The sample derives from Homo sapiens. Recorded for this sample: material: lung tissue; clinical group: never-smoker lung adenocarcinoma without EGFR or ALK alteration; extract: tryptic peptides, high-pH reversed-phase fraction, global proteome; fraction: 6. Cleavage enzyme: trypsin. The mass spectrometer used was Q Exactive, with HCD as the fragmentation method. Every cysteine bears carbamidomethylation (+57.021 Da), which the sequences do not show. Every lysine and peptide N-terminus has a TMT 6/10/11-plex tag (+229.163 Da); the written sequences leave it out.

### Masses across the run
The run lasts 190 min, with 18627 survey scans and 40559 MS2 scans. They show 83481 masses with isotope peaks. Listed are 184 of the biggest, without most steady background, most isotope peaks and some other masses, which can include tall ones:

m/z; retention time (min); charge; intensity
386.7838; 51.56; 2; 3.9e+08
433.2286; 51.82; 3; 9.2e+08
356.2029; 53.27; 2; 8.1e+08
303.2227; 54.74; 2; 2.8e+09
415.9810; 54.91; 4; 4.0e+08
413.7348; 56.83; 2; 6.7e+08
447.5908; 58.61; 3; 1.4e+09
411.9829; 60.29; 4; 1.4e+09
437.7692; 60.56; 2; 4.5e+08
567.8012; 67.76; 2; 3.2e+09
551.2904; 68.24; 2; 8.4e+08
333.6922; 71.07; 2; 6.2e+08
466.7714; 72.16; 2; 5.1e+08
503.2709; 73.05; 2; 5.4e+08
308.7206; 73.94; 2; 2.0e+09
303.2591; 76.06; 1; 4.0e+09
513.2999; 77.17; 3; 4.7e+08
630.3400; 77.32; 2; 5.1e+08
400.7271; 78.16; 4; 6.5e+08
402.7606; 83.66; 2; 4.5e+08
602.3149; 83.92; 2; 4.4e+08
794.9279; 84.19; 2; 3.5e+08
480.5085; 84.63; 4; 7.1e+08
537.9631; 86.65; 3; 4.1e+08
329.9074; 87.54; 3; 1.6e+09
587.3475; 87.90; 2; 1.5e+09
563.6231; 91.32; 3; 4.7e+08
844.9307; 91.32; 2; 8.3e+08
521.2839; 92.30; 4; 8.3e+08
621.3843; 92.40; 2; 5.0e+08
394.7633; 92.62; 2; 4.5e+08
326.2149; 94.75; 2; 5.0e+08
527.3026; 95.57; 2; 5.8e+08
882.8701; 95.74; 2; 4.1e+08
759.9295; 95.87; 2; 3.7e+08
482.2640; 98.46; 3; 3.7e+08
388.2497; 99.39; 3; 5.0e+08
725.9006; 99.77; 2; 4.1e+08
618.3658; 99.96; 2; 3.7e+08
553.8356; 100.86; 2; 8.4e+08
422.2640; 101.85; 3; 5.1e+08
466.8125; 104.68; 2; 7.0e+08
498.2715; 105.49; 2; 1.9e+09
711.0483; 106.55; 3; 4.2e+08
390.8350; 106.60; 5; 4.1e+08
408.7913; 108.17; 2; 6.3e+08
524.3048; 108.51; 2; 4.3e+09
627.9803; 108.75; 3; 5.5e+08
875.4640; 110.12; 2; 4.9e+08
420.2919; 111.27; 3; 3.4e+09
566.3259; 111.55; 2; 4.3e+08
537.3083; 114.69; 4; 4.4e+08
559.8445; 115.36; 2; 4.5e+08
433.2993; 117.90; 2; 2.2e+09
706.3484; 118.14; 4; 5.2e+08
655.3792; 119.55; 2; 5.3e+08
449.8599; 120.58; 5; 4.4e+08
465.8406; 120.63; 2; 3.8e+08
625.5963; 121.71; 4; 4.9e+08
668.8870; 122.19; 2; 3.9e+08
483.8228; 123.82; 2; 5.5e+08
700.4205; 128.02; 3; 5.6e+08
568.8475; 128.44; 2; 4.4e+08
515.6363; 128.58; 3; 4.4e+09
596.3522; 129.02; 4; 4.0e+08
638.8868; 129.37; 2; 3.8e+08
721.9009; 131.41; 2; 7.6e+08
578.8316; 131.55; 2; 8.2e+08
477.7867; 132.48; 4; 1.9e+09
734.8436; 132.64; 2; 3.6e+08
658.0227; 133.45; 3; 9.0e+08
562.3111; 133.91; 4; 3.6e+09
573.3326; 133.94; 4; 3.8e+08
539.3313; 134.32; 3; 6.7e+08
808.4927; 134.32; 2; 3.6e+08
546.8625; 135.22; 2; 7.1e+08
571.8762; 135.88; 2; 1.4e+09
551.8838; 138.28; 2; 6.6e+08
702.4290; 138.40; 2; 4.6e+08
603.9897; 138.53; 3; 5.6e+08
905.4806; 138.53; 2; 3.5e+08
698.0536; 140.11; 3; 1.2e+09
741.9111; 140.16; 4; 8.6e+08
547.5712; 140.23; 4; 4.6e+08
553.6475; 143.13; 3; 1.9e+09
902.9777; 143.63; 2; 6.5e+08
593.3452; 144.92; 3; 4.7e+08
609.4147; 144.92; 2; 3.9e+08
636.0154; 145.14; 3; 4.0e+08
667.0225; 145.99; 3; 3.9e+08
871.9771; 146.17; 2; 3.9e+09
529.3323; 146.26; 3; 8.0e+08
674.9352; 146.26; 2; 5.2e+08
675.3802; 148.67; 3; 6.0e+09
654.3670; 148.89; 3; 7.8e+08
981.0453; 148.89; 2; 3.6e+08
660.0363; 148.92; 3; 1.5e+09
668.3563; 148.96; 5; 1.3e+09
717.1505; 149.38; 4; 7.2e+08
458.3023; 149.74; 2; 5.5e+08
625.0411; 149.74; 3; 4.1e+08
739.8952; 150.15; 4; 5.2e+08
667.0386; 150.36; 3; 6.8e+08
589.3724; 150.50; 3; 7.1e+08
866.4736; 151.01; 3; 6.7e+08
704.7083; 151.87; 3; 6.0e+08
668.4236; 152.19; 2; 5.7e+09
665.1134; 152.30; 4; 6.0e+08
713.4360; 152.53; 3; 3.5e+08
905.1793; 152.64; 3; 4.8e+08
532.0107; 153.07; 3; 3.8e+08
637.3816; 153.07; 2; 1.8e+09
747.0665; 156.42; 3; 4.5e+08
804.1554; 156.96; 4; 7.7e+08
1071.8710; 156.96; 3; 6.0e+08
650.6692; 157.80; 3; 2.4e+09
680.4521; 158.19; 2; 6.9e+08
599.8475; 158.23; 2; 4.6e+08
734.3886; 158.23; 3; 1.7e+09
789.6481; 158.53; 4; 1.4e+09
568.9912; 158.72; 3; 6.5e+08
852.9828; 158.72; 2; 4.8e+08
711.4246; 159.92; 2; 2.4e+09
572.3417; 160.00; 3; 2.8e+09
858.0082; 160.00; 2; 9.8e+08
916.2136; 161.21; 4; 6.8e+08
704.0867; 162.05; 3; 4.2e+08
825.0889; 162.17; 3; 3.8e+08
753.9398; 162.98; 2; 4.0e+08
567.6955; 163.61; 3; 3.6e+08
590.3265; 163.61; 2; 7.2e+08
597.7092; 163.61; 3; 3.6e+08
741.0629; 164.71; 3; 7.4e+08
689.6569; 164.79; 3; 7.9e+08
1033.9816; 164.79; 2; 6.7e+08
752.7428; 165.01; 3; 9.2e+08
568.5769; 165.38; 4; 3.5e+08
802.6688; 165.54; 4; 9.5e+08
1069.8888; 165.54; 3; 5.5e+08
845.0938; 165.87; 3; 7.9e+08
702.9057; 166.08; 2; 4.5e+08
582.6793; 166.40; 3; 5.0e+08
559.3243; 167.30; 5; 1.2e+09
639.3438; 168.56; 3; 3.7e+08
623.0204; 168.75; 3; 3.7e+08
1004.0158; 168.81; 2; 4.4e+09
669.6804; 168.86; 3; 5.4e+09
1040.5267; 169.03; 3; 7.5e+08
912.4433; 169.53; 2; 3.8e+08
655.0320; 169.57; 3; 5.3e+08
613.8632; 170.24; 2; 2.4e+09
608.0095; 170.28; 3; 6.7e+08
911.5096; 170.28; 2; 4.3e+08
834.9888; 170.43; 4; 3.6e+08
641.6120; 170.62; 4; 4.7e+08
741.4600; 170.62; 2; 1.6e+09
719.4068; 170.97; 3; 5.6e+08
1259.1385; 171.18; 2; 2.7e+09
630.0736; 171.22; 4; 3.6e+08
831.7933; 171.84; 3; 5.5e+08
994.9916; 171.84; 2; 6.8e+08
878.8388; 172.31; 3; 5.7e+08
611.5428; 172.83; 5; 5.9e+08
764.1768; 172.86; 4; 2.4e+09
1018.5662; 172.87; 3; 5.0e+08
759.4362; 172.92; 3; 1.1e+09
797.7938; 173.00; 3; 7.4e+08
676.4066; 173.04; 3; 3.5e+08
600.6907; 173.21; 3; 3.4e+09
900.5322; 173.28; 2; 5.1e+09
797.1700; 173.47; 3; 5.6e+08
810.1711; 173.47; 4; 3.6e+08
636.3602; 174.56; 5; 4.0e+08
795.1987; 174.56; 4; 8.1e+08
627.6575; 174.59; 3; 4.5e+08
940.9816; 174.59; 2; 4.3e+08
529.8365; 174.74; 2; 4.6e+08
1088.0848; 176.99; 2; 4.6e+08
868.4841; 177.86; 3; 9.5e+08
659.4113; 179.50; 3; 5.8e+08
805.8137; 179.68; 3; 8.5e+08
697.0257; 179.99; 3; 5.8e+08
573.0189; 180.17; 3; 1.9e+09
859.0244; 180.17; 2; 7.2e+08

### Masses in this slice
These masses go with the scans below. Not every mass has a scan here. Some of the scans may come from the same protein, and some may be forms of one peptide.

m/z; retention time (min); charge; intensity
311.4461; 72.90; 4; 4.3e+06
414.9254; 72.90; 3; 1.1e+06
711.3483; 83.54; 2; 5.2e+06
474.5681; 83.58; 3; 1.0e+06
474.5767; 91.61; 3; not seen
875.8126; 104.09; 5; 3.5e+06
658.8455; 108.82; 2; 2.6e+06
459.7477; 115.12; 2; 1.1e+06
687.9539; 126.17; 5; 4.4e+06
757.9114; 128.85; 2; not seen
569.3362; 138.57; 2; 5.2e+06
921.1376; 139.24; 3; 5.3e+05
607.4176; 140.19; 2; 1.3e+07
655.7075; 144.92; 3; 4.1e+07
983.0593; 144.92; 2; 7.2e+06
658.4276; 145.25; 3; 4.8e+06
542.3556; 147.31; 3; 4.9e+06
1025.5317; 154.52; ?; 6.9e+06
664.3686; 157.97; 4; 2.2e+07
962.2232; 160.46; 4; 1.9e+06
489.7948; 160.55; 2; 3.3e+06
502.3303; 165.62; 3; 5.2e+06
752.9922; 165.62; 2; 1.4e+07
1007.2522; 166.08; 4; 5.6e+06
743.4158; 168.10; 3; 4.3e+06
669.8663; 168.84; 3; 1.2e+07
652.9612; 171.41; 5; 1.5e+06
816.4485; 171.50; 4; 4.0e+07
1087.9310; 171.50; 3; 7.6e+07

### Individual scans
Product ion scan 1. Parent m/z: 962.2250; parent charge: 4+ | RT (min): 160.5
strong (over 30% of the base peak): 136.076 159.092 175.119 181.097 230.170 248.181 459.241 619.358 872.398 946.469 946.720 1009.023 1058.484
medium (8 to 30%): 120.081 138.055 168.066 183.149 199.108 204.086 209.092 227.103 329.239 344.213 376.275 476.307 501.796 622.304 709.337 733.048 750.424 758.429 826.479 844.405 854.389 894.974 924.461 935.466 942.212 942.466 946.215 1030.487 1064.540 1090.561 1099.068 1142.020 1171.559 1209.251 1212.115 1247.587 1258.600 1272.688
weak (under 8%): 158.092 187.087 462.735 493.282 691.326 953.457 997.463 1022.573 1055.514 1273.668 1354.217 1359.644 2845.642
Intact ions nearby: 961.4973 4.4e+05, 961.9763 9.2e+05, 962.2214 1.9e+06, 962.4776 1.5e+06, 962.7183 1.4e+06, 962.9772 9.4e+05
Labelled peaks:
* 175.119 = y1 +R
* 619.358 = y5
* 501.796 = y8^2 +NIR
* 750.424 = y13^2
* 894.974 = y16^2 +SMA
* 1009.023 = y18^2 +PM
* 344.213 = b1 +N
* 459.241 = b2 +D
* 622.304 = b3 +Y
* 709.337 = b4 +S
* 872.398 = b5 +Y
* 1058.484 = b6 +W
* 1171.559 = b7 +L
* 1258.600 = b8 +S
* 1359.644 = b9 +T
* 158.092 = y1-NH3
* 758.429 = y6-NH3
* 493.282 = y8-NH3^2
* 691.326 = b4-H2O
* 854.389 = b5-H2O
* 844.405 = a5
* 1030.487 = a6
* 946.215 = prec-CH4SO^4
* 181.097 = int TP-H2O
* 199.108 = int TP
* 209.092 = int PE-H2O
* 227.103 = int PE
* 120.081 = imm(F)
* 136.076 = imm(Y)
* 159.092 = imm(W)
* 230.170 = whole tag
* 946.469 = prec-CH4SO^4 13C
* 946.720 = prec-CH4SO^4 13C2
Candidate peptides: {"NDYSYWLSTPEPM(ox)PMSMAPITGENIRPFISR": 0.85, "something else": 0.15}

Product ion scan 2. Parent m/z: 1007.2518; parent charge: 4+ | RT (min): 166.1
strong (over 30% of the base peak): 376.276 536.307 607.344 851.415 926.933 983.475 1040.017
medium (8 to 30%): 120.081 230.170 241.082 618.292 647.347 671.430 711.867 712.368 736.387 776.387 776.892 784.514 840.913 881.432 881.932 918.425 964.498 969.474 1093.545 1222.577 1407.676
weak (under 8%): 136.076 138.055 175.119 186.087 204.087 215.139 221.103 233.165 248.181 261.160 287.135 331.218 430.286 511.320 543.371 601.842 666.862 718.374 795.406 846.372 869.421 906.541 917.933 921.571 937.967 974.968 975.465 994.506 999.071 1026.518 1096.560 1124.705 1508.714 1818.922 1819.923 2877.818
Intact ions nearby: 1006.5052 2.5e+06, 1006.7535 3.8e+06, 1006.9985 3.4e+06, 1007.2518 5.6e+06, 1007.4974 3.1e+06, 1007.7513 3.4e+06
Labelled peaks:
* 376.276 = y1 +K
* 536.307 = y2 +C
* 607.344 = y3 +A
* 736.387 = y4 +E
* 851.415 = y5 +D
* 964.498 = y6 +I
* 1093.545 = y7 +E
* 1222.577 = y8 +E
* 1407.676 = y10 +GQ
* 1508.714 = y11 +T
* 331.218 = b1 +T
* 430.286 = b2 +V
* 543.371 = b3 +I
* 671.430 = b4 +Q
* 784.514 = b5 +I
* 921.571 = b6 +H
* 718.374 = y4-H2O
* 287.135 = int TGQ
* 120.081 = imm(F)
* 230.170 = whole tag
Candidate peptides: {"TVIQIHM(ox)CEEEEGDLLLFLTGQEEIDEACK picked at isotope +2": 0.99}

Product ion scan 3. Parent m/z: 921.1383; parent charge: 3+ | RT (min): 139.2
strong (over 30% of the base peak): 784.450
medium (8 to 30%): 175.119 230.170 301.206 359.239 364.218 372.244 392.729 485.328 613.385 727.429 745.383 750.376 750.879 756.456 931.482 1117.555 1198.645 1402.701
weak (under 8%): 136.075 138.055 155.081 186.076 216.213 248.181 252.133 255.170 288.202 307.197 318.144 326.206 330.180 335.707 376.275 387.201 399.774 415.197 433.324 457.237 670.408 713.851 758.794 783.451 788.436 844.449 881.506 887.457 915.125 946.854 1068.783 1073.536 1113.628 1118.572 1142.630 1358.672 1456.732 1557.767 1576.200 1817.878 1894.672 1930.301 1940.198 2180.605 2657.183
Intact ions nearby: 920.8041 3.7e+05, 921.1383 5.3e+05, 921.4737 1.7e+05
Labelled peaks:
* 175.119 = y1 +R
* 288.202 = y2 +L
* 359.239 = y3 +A
* 301.206 = b1 +A
* 372.244 = b2 +A
* 485.328 = b3 +L
* 613.385 = b4 +Q
* 670.408 = b5 +G
* 727.429 = b6 +G
* 784.450 = b7 +G
* 881.506 = b8 +P
* 1198.645 = b11 +PYG
* 457.237 = y4-NH3
* 745.383 = y7-CH4SO
* 844.449 = y8-CH4SO
* 931.482 = y9-CH4SO
* 1117.555 = y10-CH4SO
* 1402.701 = y13-CH4SO
* 756.456 = a7
* 915.125 = prec-H2O^3
* 155.081 = int GP
* 252.133 = int GPP
* 318.144 = int PYG
* 415.197 = int GPPY
* 136.075 = imm(Y)
* 230.170 = whole tag
Candidate peptides: {"AALQGGGPPYGPPSTWSVSTM(ox)DALR": 0.90}

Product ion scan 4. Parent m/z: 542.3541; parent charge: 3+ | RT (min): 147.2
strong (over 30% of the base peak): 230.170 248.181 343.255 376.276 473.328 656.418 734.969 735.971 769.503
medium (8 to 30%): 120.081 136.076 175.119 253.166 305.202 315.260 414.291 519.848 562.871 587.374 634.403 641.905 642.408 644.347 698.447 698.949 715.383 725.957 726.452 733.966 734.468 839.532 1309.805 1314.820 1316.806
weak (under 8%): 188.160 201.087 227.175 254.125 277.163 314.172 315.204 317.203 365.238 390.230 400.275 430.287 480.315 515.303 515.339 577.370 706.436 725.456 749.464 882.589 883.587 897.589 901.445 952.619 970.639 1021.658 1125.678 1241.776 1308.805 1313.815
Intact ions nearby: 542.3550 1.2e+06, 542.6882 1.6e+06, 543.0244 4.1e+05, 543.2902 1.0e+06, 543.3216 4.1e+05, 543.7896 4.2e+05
Labelled peaks:
* 376.276 = y1 +K
* 473.328 = y2 +P
* 587.374 = y3 +N
* 641.905 = y9^2
* 343.255 = b1 +L
* 414.291 = b2 +A
* 656.418 = b4 +EL
* 769.503 = b5 +L
* 882.589 = b6 +L
* 519.848 = b7^2 +R
* 726.452 = y4-NH3
* 839.532 = y5-NH3
* 952.619 = y6-NH3
* 1021.658 = b7-NH3
* 315.260 = a1
* 515.339 = a3
* 314.172 = int AEL
* 230.170 = whole tag
Candidate peptides: {"LAELLLRNPK": 0.99}

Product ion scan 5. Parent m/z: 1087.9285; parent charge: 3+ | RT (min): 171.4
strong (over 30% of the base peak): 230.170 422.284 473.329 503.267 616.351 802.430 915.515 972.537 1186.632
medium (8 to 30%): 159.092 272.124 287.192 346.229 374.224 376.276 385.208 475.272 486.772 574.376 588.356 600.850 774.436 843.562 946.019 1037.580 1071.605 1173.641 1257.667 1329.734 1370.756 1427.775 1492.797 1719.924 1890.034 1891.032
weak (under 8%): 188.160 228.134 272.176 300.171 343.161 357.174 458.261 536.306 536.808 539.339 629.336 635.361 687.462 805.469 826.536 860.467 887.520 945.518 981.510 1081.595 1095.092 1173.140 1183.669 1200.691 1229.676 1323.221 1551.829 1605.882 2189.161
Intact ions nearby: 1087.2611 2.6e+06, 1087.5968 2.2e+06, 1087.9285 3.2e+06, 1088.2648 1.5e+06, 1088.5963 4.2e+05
Labelled peaks:
* 376.276 = y1 +K
* 473.329 = y2 +P
* 574.376 = y3 +T
* 687.462 = y4 +L
* 843.562 = y5 +R
* 422.284 = y5^2
* 1200.691 = y8 +QND
* 600.850 = y8^2
* 1329.734 = y9 +E
* 1492.797 = y10 +Y
* 1605.882 = y11 +I
* 1719.924 = y12 +N
* 860.467 = y12^2
* 1890.034 = y14 +GL
* 945.518 = y14^2
* 1037.580 = y16^2 +AL
* 2189.161 = y17 +D
* 1095.092 = y17^2
* 1173.140 = y19^2 +GV
* 1229.676 = y20^2 +L
* 287.192 = b1 +G
* 374.224 = b2 +S
* 503.267 = b3 +E
* 616.351 = b4 +L
* 802.430 = b5 +W
* 915.515 = b6 +L
* 972.537 = b7 +G
* 1071.605 = b8 +V
* 1186.632 = b9 +D
* 1257.667 = b10 +A
* 1370.756 = b11 +L
* 1427.775 = b12 +G
* 826.536 = y5-NH3
* 1183.669 = y8-NH3
* 346.229 = a2
* 475.272 = a3
* 588.356 = a4
* 774.436 = a5
* 887.520 = a6
* 1081.595 = prec-NH3^3
* 228.134 = int LN
* 272.124 = int GVD
* 272.176 = int LW-CO
* 300.171 = int LW
* 343.161 = int GVDA
* 385.208 = int LGVD
* 159.092 = imm(W)
* 230.170 = whole tag
* 946.019 = y14^2 13C
* 1173.641 = y19^2 13C
* 1891.032 = y14 13C
Candidate peptides: {"GSELWLGVDALGLNIYEQNDRLTPK picked at isotope +2": 0.99}

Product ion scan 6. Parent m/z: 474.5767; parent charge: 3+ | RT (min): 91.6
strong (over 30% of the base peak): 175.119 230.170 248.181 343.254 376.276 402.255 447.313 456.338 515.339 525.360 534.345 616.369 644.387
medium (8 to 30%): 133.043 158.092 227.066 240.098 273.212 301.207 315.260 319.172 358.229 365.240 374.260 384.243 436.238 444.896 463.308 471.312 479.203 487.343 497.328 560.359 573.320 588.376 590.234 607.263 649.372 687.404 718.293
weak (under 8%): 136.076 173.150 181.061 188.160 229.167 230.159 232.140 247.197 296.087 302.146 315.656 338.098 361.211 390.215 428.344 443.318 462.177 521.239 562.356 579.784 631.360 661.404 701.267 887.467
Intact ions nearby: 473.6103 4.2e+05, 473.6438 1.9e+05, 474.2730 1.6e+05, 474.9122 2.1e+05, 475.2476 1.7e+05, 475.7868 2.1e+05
Labelled peaks:
* 175.119 = y1 +R
* 232.140 = y2 +G
* 319.172 = y3 +S
* 479.203 = y4 +C
* 607.263 = y5 +Q
* 343.254 = b1 +I
* 456.338 = b2 +I
* 616.369 = b3 +C
* 687.404 = b4 +A
* 158.092 = y1-NH3
* 302.146 = y3-NH3
* 462.177 = y4-NH3
* 590.234 = y5-NH3
* 718.293 = y6-NH3
* 315.260 = a1
* 428.344 = a2
* 588.376 = a3
* 133.043 = imm(C(cam))
* 230.170 = whole tag
Candidate peptides: {"IICAQQCSGR": 0.99}
Looks chimeric with: ATLEQDSAK, charge 3, m/z 474.27; its peaks: y1 376.276, b2 402.255, y2 447.313, b3 515.339, y3 534.345, y4 649.372, b6 887.467

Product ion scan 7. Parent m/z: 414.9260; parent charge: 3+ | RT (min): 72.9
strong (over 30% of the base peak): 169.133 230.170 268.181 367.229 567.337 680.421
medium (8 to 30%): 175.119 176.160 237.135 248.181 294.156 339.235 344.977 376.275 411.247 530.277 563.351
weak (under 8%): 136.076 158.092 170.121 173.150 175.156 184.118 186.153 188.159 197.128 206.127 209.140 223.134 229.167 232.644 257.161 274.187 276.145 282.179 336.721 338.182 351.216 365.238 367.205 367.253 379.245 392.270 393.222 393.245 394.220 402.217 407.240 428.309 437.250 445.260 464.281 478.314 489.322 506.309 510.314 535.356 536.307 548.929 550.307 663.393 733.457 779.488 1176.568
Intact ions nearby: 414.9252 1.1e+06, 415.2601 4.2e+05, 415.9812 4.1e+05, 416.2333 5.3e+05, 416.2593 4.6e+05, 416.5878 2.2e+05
Labelled peaks:
* 175.119 = y1 +R
* 274.187 = y2 +V
* 411.247 = y3 +H
* 206.127 = y3^2
* 510.314 = y4 +V
* 567.337 = y5 +G
* 680.421 = y6 +I
* 779.488 = y7 +V
* 367.229 = b1 +H
* 184.118 = b1^2
* 464.281 = b2 +P
* 232.644 = b2^2
* 563.351 = b3 +V
* 282.179 = b3^2
* 733.457 = b5 +IG
* 158.092 = y1-NH3
* 257.161 = y2-NH3
* 394.220 = y3-NH3
* 550.307 = y5-NH3
* 663.393 = y6-NH3
* 339.235 = a1
* 535.356 = a3
* 169.133 = int PV-CO
* 197.128 = int PV
* 209.140 = int VH-CO
* 237.135 = int VH
* 294.156 = int GVH
* 393.222 = int GVHV
* 407.240 = int IGVH
* 230.170 = whole tag
Candidate peptides: {"HPVIGVHVR": 0.99}

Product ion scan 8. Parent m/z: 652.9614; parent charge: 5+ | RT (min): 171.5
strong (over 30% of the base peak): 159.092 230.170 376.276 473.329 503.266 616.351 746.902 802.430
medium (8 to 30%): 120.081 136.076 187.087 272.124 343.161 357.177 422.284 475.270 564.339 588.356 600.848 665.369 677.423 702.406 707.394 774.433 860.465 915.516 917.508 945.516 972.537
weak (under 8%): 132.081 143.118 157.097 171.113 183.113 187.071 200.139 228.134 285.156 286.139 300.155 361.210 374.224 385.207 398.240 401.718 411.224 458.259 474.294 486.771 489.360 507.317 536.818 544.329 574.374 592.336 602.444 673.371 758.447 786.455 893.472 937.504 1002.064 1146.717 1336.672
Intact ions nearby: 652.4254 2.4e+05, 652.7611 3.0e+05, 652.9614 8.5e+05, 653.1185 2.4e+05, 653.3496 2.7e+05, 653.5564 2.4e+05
Labelled peaks:
* 376.276 = y1 +K
* 473.329 = y2 +P
* 574.374 = y3 +T
* 422.284 = y5^2 +RL
* 536.818 = y7^2 +ND
* 600.848 = y8^2 +Q
* 665.369 = y9^2 +E
* 746.902 = y10^2 +Y
* 860.465 = y12^2 +NI
* 945.516 = y14^2 +GL
* 1002.064 = y15^2 +L
* 374.224 = b2 +GS
* 503.266 = b3 +E
* 616.351 = b4 +L
* 802.430 = b5 +W
* 915.516 = b6 +L
* 972.537 = b7 +G
* 592.336 = y8-NH3^2
* 475.270 = a3
* 588.356 = a4
* 774.433 = a5
* 143.118 = int LG-CO
* 157.097 = int GV
* 171.113 = int LG
* 187.071 = int DA
* 200.139 = int LN-CO
* 228.134 = int LN
* 272.124 = int GVD
* 285.156 = int GLN
* 286.139 = int VDA
* 300.155 = int DAL
* 343.161 = int GVDA
* 357.177 = int DALG
* 385.207 = int LGVD
* 398.240 = int LGLN
* 136.076 = imm(Y)
* 159.092 = imm(W)
* 230.170 = whole tag
Candidate peptides: {"GSELWLGVDALGLNIYEQNDRLTPK picked at isotope +1": 0.99}

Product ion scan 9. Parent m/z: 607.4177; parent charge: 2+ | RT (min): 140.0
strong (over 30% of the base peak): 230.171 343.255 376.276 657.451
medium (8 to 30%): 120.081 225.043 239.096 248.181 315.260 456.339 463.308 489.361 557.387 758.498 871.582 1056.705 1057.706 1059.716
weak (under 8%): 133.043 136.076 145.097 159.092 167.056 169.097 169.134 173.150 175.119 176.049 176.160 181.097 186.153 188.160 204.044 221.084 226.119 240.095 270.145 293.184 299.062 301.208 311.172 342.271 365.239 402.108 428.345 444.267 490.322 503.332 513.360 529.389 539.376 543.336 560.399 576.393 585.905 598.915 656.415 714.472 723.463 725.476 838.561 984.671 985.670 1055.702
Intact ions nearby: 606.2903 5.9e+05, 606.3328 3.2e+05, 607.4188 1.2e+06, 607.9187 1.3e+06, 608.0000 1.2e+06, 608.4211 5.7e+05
Labelled peaks:
* 376.276 = y1 +K
* 489.361 = y2 +L
* 560.399 = y3 +A
* 657.451 = y4 +P
* 758.498 = y5 +T
* 871.582 = y6 +L
* 343.255 = b1 +I
* 456.339 = b2 +L
* 557.387 = b3 +T
* 725.476 = b5 +PA
* 838.561 = b6 +L
* 539.376 = b3-H2O
* 315.260 = a1
* 428.345 = a2
* 529.389 = a3
* 169.097 = int PA
* 270.145 = int TPA
* 230.171 = whole tag
Candidate peptides: {"ILTPALK": 0.99}

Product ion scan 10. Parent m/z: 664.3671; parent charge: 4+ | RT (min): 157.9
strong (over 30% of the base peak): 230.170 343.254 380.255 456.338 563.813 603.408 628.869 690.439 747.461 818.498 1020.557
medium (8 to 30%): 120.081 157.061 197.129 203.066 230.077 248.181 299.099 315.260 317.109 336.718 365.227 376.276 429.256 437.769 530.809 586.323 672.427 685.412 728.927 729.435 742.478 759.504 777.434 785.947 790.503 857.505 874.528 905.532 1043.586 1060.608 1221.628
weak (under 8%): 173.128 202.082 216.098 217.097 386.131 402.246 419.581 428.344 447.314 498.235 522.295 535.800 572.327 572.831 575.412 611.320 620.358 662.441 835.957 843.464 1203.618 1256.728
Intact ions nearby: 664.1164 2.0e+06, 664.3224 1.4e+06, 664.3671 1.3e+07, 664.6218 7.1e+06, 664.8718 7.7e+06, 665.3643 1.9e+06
Labelled peaks:
* 376.276 = y1 +K
* 759.504 = y5
* 380.255 = y5^2
* 874.528 = y6 +D
* 437.769 = y6^2
* 1060.608 = y7 +W
* 530.809 = y7^2
* 343.254 = b1 +L
* 456.338 = b2 +L
* 603.408 = b3 +F
* 690.439 = b4 +S
* 747.461 = b5 +G
* 818.498 = b6 +A
* 905.532 = b7 +S
* 1020.557 = b8 +D
* 1221.628 = b10 +NS
* 742.478 = y5-NH3
* 857.505 = y6-NH3
* 429.256 = y6-NH3^2
* 1043.586 = y7-NH3
* 522.295 = y7-NH3^2
* 1256.728 = y9-CH4SO
* 672.427 = b4-H2O
* 1203.618 = b10-H2O
* 315.260 = a1
* 428.344 = a2
* 575.412 = a3
* 662.441 = a4
* 790.503 = a6
* 202.082 = int NS
* 203.066 = int SD
* 216.098 = int SGA
* 230.077 = int DN
* 299.099 = int SDN-H2O
* 317.109 = int SDN
* 120.081 = imm(F)
* 230.170 = whole tag
Candidate peptides: {"LLFSGASDNSIIM(ox)WDIGGRK": 0.99}

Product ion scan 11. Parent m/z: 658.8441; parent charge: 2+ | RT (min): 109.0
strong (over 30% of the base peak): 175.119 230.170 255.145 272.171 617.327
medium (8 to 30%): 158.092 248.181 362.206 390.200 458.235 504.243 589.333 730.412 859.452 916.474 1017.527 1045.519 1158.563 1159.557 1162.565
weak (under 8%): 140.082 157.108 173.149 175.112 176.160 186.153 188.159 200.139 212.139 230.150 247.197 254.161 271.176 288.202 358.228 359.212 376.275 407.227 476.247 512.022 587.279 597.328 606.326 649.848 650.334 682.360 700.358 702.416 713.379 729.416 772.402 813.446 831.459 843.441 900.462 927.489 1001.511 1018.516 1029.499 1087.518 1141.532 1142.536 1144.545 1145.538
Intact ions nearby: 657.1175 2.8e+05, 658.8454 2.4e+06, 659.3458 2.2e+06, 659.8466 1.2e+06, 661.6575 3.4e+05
Labelled peaks:
* 175.119 = y1 +R
* 272.171 = y2 +P
* 458.235 = y4 +GE
* 587.279 = y5 +E
* 700.358 = y6 +L
* 813.446 = y7 +L
* 407.227 = y7^2
* 927.489 = y8 +N
* 390.200 = b1 +C
* 504.243 = b2 +N
* 617.327 = b3 +L
* 730.412 = b4 +L
* 859.452 = b5 +E
* 916.474 = b6 +G
* 1045.519 = b7 +E
* 157.108 = y1-H2O
* 158.092 = y1-NH3
* 254.161 = y2-H2O
* 255.145 = y2-NH3
* 713.379 = b4-NH3
* 362.206 = a1
* 476.247 = a2
* 589.333 = a3
* 702.416 = a4
* 831.459 = a5
* 1017.527 = a7
* 650.334 = prec-NH3^2
* 230.170 = whole tag
Candidate peptides: {"CNLLEGEPR": 0.99}

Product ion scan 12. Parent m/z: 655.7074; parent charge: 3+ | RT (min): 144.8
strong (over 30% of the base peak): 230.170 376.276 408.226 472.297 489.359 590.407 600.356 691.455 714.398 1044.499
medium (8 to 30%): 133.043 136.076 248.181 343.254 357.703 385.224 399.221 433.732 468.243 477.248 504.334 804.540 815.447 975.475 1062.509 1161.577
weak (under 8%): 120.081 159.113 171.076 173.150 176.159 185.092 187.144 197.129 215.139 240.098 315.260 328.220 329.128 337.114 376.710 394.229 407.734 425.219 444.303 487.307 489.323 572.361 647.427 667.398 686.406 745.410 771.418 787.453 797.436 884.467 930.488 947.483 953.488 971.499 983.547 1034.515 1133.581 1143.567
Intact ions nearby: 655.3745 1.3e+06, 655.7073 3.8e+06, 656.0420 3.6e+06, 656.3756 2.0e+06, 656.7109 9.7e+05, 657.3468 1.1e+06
Labelled peaks:
* 376.276 = y1 +K
* 489.359 = y2 +L
* 590.407 = y3 +T
* 691.455 = y4 +T
* 804.540 = y5 +I
* 343.254 = b1 +L
* 472.297 = b2 +E
* 600.356 = b3 +Q
* 714.398 = b4 +N
* 815.447 = b5 +T
* 975.475 = b6 +C
* 1062.509 = b7 +S
* 1161.577 = b8 +V
* 487.307 = y7-NH3^2
* 797.436 = b5-H2O
* 1044.499 = b7-H2O
* 1143.567 = b8-H2O
* 315.260 = a1
* 444.303 = a2
* 572.361 = a3
* 686.406 = a4
* 787.453 = a5
* 947.483 = a6
* 1034.515 = a7
* 1133.581 = a8
* 187.144 = int IT-CO
* 197.129 = int IT-H2O
* 215.139 = int IT
* 133.043 = imm(C(cam))
* 230.170 = whole tag
Candidate peptides: {"LEQNTCSVITTLK": 0.99}

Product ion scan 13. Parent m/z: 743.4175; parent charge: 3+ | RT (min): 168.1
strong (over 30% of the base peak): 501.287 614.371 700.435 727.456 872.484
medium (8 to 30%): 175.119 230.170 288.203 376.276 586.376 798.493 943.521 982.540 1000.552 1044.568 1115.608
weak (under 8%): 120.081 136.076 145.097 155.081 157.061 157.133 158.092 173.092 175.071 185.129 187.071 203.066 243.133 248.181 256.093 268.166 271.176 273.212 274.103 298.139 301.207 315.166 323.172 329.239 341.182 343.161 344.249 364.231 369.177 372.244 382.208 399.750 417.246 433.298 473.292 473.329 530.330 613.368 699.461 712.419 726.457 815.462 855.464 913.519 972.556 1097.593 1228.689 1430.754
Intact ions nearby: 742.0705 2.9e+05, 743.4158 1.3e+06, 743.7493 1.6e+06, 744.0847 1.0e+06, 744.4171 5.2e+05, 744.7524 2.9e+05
Labelled peaks:
* 175.119 = y1 +R
* 288.203 = y2 +L
* 417.246 = y3 +E
* 530.330 = y4 +I
* 700.435 = y6 +GL
* 815.462 = y7 +D
* 872.484 = y8 +G
* 943.521 = y9 +A
* 1044.568 = y10 +T
* 1115.608 = y11 +A
* 1228.689 = y12 +L
* 1430.754 = y14 +N(deam)S
* 301.207 = b1 +A
* 372.244 = b2 +A
* 501.287 = b3 +E
* 614.371 = b4 +L
* 727.456 = b5 +I
* 798.493 = b6 +A
* 913.519 = b7 +N(deam)
* 1000.552 = b8 +S
* 158.092 = y1-NH3
* 271.176 = y2-NH3
* 855.464 = y8-NH3
* 1097.593 = y11-H2O
* 982.540 = b8-H2O
* 273.212 = a1
* 344.249 = a2
* 473.292 = a3
* 586.376 = a4
* 699.461 = a5
* 972.556 = a8
* 145.097 = int AT-CO
* 155.081 = int AT-H2O
* 157.133 = int IA-CO
* 173.092 = int AT
* 175.071 = int N(deam)S-CO
* 185.129 = int IA
* 187.071 = int AN(deam)
* 203.066 = int N(deam)S
* 243.133 = int EL
* 256.093 = int AN(deam)S-H2O
* 274.103 = int AN(deam)S
* 343.161 = int GDGL
* 230.170 = whole tag
Candidate peptides: {"AAELIAN(deam)SLATAGDGLIELR": 0.99}

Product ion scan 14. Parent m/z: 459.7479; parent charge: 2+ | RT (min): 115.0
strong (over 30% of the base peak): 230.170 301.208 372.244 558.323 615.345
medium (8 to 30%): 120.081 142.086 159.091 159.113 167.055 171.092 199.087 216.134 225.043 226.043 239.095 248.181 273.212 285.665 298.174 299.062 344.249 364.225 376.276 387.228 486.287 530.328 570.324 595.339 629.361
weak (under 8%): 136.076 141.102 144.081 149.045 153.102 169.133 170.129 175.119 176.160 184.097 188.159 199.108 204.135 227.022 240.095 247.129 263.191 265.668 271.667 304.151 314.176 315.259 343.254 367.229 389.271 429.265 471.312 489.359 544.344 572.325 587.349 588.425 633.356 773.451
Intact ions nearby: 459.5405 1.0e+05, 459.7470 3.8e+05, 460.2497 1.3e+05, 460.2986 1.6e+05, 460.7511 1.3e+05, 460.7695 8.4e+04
Labelled peaks: none
Candidate peptides: not identified

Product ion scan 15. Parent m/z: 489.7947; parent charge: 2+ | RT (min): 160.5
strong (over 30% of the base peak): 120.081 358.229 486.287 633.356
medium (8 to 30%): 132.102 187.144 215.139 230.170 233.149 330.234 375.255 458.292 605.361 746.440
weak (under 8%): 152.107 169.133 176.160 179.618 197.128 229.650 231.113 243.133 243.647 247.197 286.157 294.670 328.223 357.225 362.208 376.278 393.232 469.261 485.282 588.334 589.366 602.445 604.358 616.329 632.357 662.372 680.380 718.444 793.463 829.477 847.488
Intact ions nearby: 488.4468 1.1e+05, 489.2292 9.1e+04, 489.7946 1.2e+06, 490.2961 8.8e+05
Labelled peaks:
* 132.102 = y1 +L
* 233.149 = y2 +T
* 358.229 = b1 +Q
* 486.287 = b3 +GA
* 633.356 = b4 +F
* 746.440 = b5 +I
* 847.488 = b6 +T
* 215.139 = y2-H2O
* 328.223 = y3-H2O
* 469.261 = b3-NH3
* 616.329 = b4-NH3
* 829.477 = b6-H2O
* 330.234 = a1
* 458.292 = a3
* 605.361 = a4
* 718.444 = a5
* 362.208 = int FIT
* 120.081 = imm(F)
* 230.170 = whole tag
Candidate peptides: {"QGAFITL": 0.98}

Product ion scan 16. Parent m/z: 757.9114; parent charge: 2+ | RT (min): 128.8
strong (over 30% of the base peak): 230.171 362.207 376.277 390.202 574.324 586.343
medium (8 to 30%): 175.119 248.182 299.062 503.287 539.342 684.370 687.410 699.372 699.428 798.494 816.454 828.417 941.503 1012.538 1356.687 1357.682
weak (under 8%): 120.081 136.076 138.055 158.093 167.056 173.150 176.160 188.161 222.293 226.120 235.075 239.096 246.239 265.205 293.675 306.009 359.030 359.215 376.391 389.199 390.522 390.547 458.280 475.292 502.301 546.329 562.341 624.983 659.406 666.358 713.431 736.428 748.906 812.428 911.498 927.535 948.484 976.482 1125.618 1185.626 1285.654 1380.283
Labelled peaks:
* 376.277 = y1 +K
* 539.342 = y2 +Y
* 699.372 = y3 +C
* 828.417 = y4 +E
* 941.503 = y5 +I
* 1012.538 = y6 +A
* 1125.618 = y7 +I
* 390.202 = b1 +C
* 503.287 = b2 +I
* 574.324 = b3 +A
* 687.410 = b4 +I
* 816.454 = b5 +E
* 976.482 = b6 +C
* 362.207 = a1
* 475.292 = a2
* 546.329 = a3
* 948.484 = a6
* 748.906 = prec-H2O^2
* 136.076 = imm(Y)
* 230.171 = whole tag
Candidate peptides: {"CIAIECYK": 0.99}

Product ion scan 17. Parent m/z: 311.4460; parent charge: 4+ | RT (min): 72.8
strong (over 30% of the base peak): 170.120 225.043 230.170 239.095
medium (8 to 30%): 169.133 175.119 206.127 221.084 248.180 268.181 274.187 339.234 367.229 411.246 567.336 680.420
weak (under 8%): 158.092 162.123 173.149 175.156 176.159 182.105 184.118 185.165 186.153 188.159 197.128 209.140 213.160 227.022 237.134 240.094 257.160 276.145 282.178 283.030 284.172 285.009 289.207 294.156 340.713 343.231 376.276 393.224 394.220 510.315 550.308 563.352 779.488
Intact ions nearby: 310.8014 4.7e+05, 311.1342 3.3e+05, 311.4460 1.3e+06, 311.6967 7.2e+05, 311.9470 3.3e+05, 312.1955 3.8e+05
Same neutral mass as scan 7, at another charge and at about the same time. Recurring here: scan 7's y1, y2, y3, y3^2, y4, y5, y6 and y7.
Labelled peaks:
* 175.119 = y1 +R
* 274.187 = y2 +V
* 411.246 = y3 +H
* 206.127 = y3^2
* 510.315 = y4 +V
* 567.336 = y5 +G
* 284.172 = y5^2
* 680.420 = y6 +I
* 340.713 = y6^2
* 779.488 = y7 +V
* 367.229 = b1 +H
* 184.118 = b1^2
* 563.352 = b3 +PV
* 282.178 = b3^2
* 158.092 = y1-NH3
* 257.160 = y2-NH3
* 394.220 = y3-NH3
* 550.308 = y5-NH3
* 339.234 = a1
* 294.156 = int GVH
* 393.224 = int GVHV
* 230.170 = whole tag
Candidate peptides: {"HPVIGVHVR": 0.99}

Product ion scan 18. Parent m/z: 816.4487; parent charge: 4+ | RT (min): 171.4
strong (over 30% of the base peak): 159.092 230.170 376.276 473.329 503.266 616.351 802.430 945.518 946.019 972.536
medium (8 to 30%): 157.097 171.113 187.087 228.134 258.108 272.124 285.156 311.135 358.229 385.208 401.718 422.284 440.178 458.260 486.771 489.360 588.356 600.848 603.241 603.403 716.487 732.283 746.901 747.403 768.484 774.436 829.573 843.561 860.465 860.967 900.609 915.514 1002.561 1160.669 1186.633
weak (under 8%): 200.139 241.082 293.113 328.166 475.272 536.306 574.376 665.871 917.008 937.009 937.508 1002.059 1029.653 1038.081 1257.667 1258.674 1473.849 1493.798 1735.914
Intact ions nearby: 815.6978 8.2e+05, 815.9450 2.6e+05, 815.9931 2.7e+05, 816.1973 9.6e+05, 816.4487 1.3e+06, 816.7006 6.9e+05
Labelled peaks:
* 376.276 = y1 +K
* 473.329 = y2 +P
* 574.376 = y3 +T
* 843.561 = y5 +RL
* 422.284 = y5^2
* 600.848 = y8^2 +QND
* 746.901 = y10^2 +YE
* 860.465 = y12^2 +NI
* 917.008 = y13^2 +L
* 945.518 = y14^2 +G
* 1002.059 = y15^2 +L
* 503.266 = b3 +GSE
* 616.351 = b4 +L
* 802.430 = b5 +W
* 915.514 = b6 +L
* 972.536 = b7 +G
* 1186.633 = b9 +VD
* 1257.667 = b10 +A
* 937.009 = y14-NH3^2
* 475.272 = a3
* 588.356 = a4
* 774.436 = a5
* 157.097 = int GV
* 171.113 = int LG
* 200.139 = int LN-CO
* 228.134 = int LN
* 258.108 = int EQ
* 272.124 = int GVD
* 285.156 = int GLN
* 293.113 = int YE
* 385.208 = int LGVD
* 159.092 = imm(W)
* 230.170 = whole tag
* 747.403 = y10^2 13C
* 860.967 = y12^2 13C
* 937.508 = y14-NH3^2 13C
* 946.019 = y14^2 13C
* 1002.561 = y15^2 13C
* 1258.674 = b10 13C
Candidate peptides: {"GSELWLGVDALGLNIYEQNDRLTPK picked at isotope +3": 0.98}

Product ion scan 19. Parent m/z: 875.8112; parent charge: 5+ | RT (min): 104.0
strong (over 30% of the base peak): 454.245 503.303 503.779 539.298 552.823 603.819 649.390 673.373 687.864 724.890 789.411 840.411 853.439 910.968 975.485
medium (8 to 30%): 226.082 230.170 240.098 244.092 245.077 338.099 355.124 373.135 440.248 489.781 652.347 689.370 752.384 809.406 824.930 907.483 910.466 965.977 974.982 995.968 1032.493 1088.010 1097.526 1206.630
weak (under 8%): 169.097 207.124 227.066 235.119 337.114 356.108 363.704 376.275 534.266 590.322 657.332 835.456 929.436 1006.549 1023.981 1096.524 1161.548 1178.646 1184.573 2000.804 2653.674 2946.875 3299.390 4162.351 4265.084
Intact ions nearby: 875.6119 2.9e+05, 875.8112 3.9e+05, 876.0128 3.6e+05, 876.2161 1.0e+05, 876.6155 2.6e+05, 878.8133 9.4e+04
Labelled peaks:
* 376.275 = y1 +K
* 649.390 = y4 +AMA
* 835.456 = y6 +AD
* 552.823 = y8^2 +LR
* 689.370 = y11^2 +SAD
* 724.890 = y12^2 +A
* 789.411 = y13^2 +E
* 824.930 = y14^2 +A
* 853.439 = y15^2 +G
* 910.466 = y16^2 +N
* 974.982 = y17^2 +E
* 1032.493 = y18^2 +D
* 1096.524 = y19^2 +Q
* 965.977 = y17-H2O^2
* 1023.981 = y18-NH3^2
* 1088.010 = y19-NH3^2
* 673.373 = b5-CH4SO
* 907.483 = b7-CH4SO
* 1006.549 = b8-CH4SO
* 1206.630 = b10-CH4SO
* 355.124 = int ENE-H2O
* 373.135 = int ENE
* 534.266 = int PHVAE
* 230.170 = whole tag
* 910.968 = y16^2 13C
* 975.485 = y17^2 13C
Candidate peptides: {"TAM(ox)STPHVAEPAENEQDEQDENGAEASADLRADAMAK picked at isotope +1": 0.75, "something else": 0.25}

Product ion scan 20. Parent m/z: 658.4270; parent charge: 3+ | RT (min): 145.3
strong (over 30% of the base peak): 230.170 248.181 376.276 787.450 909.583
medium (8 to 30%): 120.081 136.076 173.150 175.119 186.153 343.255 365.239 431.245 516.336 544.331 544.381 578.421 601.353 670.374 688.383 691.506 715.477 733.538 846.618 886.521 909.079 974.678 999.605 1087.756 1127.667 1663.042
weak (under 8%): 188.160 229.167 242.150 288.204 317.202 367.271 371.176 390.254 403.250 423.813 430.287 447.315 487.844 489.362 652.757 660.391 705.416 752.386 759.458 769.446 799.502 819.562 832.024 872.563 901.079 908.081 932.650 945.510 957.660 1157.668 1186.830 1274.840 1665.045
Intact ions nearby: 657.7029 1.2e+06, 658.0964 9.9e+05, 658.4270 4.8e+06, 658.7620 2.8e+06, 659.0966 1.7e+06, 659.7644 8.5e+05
Labelled peaks:
* 376.276 = y1 +K
* 733.538 = y2 +K
* 367.271 = y2^2
* 846.618 = y3 +L
* 423.813 = y3^2
* 974.678 = y4 +Q
* 487.844 = y4^2
* 1087.756 = y5 +L
* 544.381 = y5^2
* 1186.830 = y6 +V
* 715.477 = y9^2 +GSV
* 317.202 = b1 +S
* 431.245 = b2 +N
* 544.331 = b3 +L
* 601.353 = b4 +G
* 688.383 = b5 +S
* 787.450 = b6 +V
* 886.521 = b7 +V
* 999.605 = b8 +L
* 1127.667 = b9 +Q
* 799.502 = b11^2 +LK
* 957.660 = y4-NH3
* 670.374 = b5-H2O
* 769.446 = b6-H2O
* 403.250 = a2
* 516.336 = a3
* 660.391 = a5
* 759.458 = a6
* 652.757 = prec-NH3^3
* 242.150 = int LQ
* 230.170 = whole tag
Candidate peptides: {"SNLGSVVLQLKK": 0.99}

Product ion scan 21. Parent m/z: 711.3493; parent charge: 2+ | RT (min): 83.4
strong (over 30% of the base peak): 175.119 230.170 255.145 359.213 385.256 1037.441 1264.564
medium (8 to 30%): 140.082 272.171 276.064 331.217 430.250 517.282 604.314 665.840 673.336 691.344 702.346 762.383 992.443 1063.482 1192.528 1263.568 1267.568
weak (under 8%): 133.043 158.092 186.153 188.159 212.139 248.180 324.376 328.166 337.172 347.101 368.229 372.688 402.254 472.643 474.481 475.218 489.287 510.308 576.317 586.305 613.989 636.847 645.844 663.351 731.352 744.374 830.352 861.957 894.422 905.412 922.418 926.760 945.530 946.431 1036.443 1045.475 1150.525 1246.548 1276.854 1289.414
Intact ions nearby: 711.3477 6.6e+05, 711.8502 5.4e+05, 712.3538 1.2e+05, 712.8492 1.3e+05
Labelled peaks:
* 175.119 = y1 +R
* 272.171 = y2 +P
* 385.256 = y3 +L
* 731.352 = y6 +ACD
* 905.412 = y8 +SS
* 992.443 = y9 +S
* 1063.482 = y10 +A
* 359.213 = b1 +E
* 430.250 = b2 +A
* 517.282 = b3 +S
* 604.314 = b4 +S
* 691.344 = b5 +S
* 762.383 = b6 +A
* 922.418 = b7 +C
* 1037.441 = b8 +D
* 1150.525 = b9 +L
* 158.092 = y1-NH3
* 255.145 = y2-NH3
* 368.229 = y3-NH3
* 1045.475 = y10-H2O
* 586.305 = b4-H2O
* 673.336 = b5-H2O
* 744.374 = b6-H2O
* 331.217 = a1
* 402.254 = a2
* 489.287 = a3
* 576.317 = a4
* 663.351 = a5
* 894.422 = a7
* 702.346 = prec-H2O^2
* 276.064 = int CD
* 347.101 = int ACD
* 133.043 = imm(C(cam))
* 230.170 = whole tag
Candidate peptides: {"EASSSACDLPR": 0.99}

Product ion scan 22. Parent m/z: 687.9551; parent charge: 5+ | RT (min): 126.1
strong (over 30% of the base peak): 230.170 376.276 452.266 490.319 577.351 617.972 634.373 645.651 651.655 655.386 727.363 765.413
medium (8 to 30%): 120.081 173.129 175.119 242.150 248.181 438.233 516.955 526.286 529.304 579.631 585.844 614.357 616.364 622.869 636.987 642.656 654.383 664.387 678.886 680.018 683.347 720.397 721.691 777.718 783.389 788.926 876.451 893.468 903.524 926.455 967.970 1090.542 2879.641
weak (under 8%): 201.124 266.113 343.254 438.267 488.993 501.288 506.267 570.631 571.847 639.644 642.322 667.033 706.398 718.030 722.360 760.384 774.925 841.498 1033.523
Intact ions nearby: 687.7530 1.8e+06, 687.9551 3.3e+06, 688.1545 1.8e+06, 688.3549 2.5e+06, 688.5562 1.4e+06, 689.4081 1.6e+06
Labelled peaks:
* 376.276 = y1 +K
* 490.319 = y2 +N
* 577.351 = y3 +S
* 634.373 = y4 +G
* 765.413 = y5 +M
* 893.468 = y6 +Q
* 903.524 = b5
* 452.266 = b5^2
* 529.304 = b7^2 +PG
* 585.844 = b8^2 +L
* 614.357 = b9^2 +G
* 616.364 = y4-H2O
* 876.451 = y6-NH3
* 438.233 = y6-H2O^2
* 120.081 = imm(F)
* 230.170 = whole tag
Candidate peptides: {"RQIFEPGLGM(ox)EHCDTLNVSLQMGSNK": 0.90}

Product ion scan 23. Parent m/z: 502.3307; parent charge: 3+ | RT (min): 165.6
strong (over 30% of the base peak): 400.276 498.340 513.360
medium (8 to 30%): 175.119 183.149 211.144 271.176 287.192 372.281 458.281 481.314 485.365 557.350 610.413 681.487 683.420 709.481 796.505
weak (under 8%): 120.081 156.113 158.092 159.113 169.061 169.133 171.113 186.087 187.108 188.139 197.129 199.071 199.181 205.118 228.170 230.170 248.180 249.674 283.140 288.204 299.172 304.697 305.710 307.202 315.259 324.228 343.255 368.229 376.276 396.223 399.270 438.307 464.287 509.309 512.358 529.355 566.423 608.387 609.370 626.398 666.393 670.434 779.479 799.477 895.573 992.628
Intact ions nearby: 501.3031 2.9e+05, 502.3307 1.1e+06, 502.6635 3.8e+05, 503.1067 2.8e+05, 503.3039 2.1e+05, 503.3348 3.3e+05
Labelled peaks:
* 175.119 = y1 +R
* 288.204 = y2 +I
* 498.340 = y4 +PI
* 249.674 = y4^2
* 626.398 = y5 +Q
* 683.420 = y6 +G
* 796.505 = y7 +L
* 895.573 = y8 +V
* 992.628 = y9 +P
* 287.192 = b1 +G
* 400.276 = b2 +L
* 513.360 = b3 +L
* 610.413 = b4 +P
* 709.481 = b5 +V
* 158.092 = y1-NH3
* 271.176 = y2-NH3
* 481.314 = y4-NH3
* 609.370 = y5-NH3
* 666.393 = y6-NH3
* 779.479 = y7-NH3
* 372.281 = a2
* 485.365 = a3
* 681.487 = a5
* 169.133 = int PV-CO
* 171.113 = int LG
* 183.149 = int LP-CO
* 186.087 = int GQ
* 197.129 = int PV
* 211.144 = int LP
* 283.140 = int GQP
* 299.172 = int LGQ
* 324.228 = int LLP
* 396.223 = int LGQP
* 230.170 = whole tag
Candidate peptides: {"GLLPVLGQPIIR": 0.99}

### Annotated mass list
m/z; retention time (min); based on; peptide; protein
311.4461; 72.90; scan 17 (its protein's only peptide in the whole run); HPVIGVHVR; FUT8 (rests on one peptide)
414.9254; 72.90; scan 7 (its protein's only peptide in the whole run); HPVIGVHVR; FUT8 (rests on one peptide)
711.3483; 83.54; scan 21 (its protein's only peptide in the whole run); EASSSACDLPR; ADO (rests on one peptide)
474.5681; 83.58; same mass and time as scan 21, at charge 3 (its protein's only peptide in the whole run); EASSSACDLPR; ADO (rests on one peptide)
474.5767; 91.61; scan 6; IICAQQCSGR; EGFR
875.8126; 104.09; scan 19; TAM(ox)STPHVAEPAENEQDEQDENGAEASADLRADAMAK picked at isotope +1 (uncertain); MSN, if the peptide is right
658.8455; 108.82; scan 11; CNLLEGEPR; EGFR
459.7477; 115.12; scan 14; unknown; -
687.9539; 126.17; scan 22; RQIFEPGLGM(ox)EHCDTLNVSLQMGSNK; CNN1
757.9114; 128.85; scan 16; CIAIECYK; KDSR
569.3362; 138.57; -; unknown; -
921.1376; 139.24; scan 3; AALQGGGPPYGPPSTWSVSTM(ox)DALR; MSLN
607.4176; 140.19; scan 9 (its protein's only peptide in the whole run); ILTPALK; EEFSEC (rests on one peptide)
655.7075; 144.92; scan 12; LEQNTCSVITTLK; WDFY1
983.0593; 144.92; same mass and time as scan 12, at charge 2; LEQNTCSVITTLK; WDFY1
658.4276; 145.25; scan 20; SNLGSVVLQLKK; DHX15
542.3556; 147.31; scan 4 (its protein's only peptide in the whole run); LAELLLRNPK; KIDINS220 (rests on one peptide)
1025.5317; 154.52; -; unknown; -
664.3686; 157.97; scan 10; LLFSGASDNSIIM(ox)WDIGGRK; WDFY1
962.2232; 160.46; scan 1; NDYSYWLSTPEPM(ox)PMSMAPITGENIRPFISR; COL4A1
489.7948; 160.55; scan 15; QGAFITL; KDSR
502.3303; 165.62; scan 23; GLLPVLGQPIIR; MSLN
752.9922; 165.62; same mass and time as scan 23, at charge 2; GLLPVLGQPIIR; MSLN
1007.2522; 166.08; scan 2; TVIQIHM(ox)CEEEEGDLLLFLTGQEEIDEACK picked at isotope +2; DHX15
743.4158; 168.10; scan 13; AAELIAN(deam)SLATAGDGLIELR; PHB1
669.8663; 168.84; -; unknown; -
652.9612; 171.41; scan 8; GSELWLGVDALGLNIYEQNDRLTPK picked at isotope +1; MSN
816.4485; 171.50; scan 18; GSELWLGVDALGLNIYEQNDRLTPK picked at isotope +3; MSN
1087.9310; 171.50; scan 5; GSELWLGVDALGLNIYEQNDRLTPK picked at isotope +2; MSN

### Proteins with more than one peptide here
- Scans 2 and 20: 2 peptides of ATP-dependent RNA helicase DHX15 (DHX15, O43143). These scans cover residues 338-367 and 505-516 of its 795 residues.
- Scans 3 and 23: 2 peptides of Mesothelin (MSLN, Q13421). These scans cover residues 225-261 of its 630 residues.
- Scans 6 and 11: 2 peptides of Epidermal growth factor receptor (EGFR, P00533). These scans cover residues 213-222 and 539-547 of its 1210 residues.
- Scans 10 and 12: 2 peptides of WD repeat and FYVE domain-containing protein 1 (WDFY1, Q8IWB7). These scans cover residues 184-196 and 213-232 of its 410 residues.
- Scans 15 and 16: 2 peptides of 3-ketodihydrosphingosine reductase (KDSR, Q06136). These scans cover residues 47-61 of its 332 residues.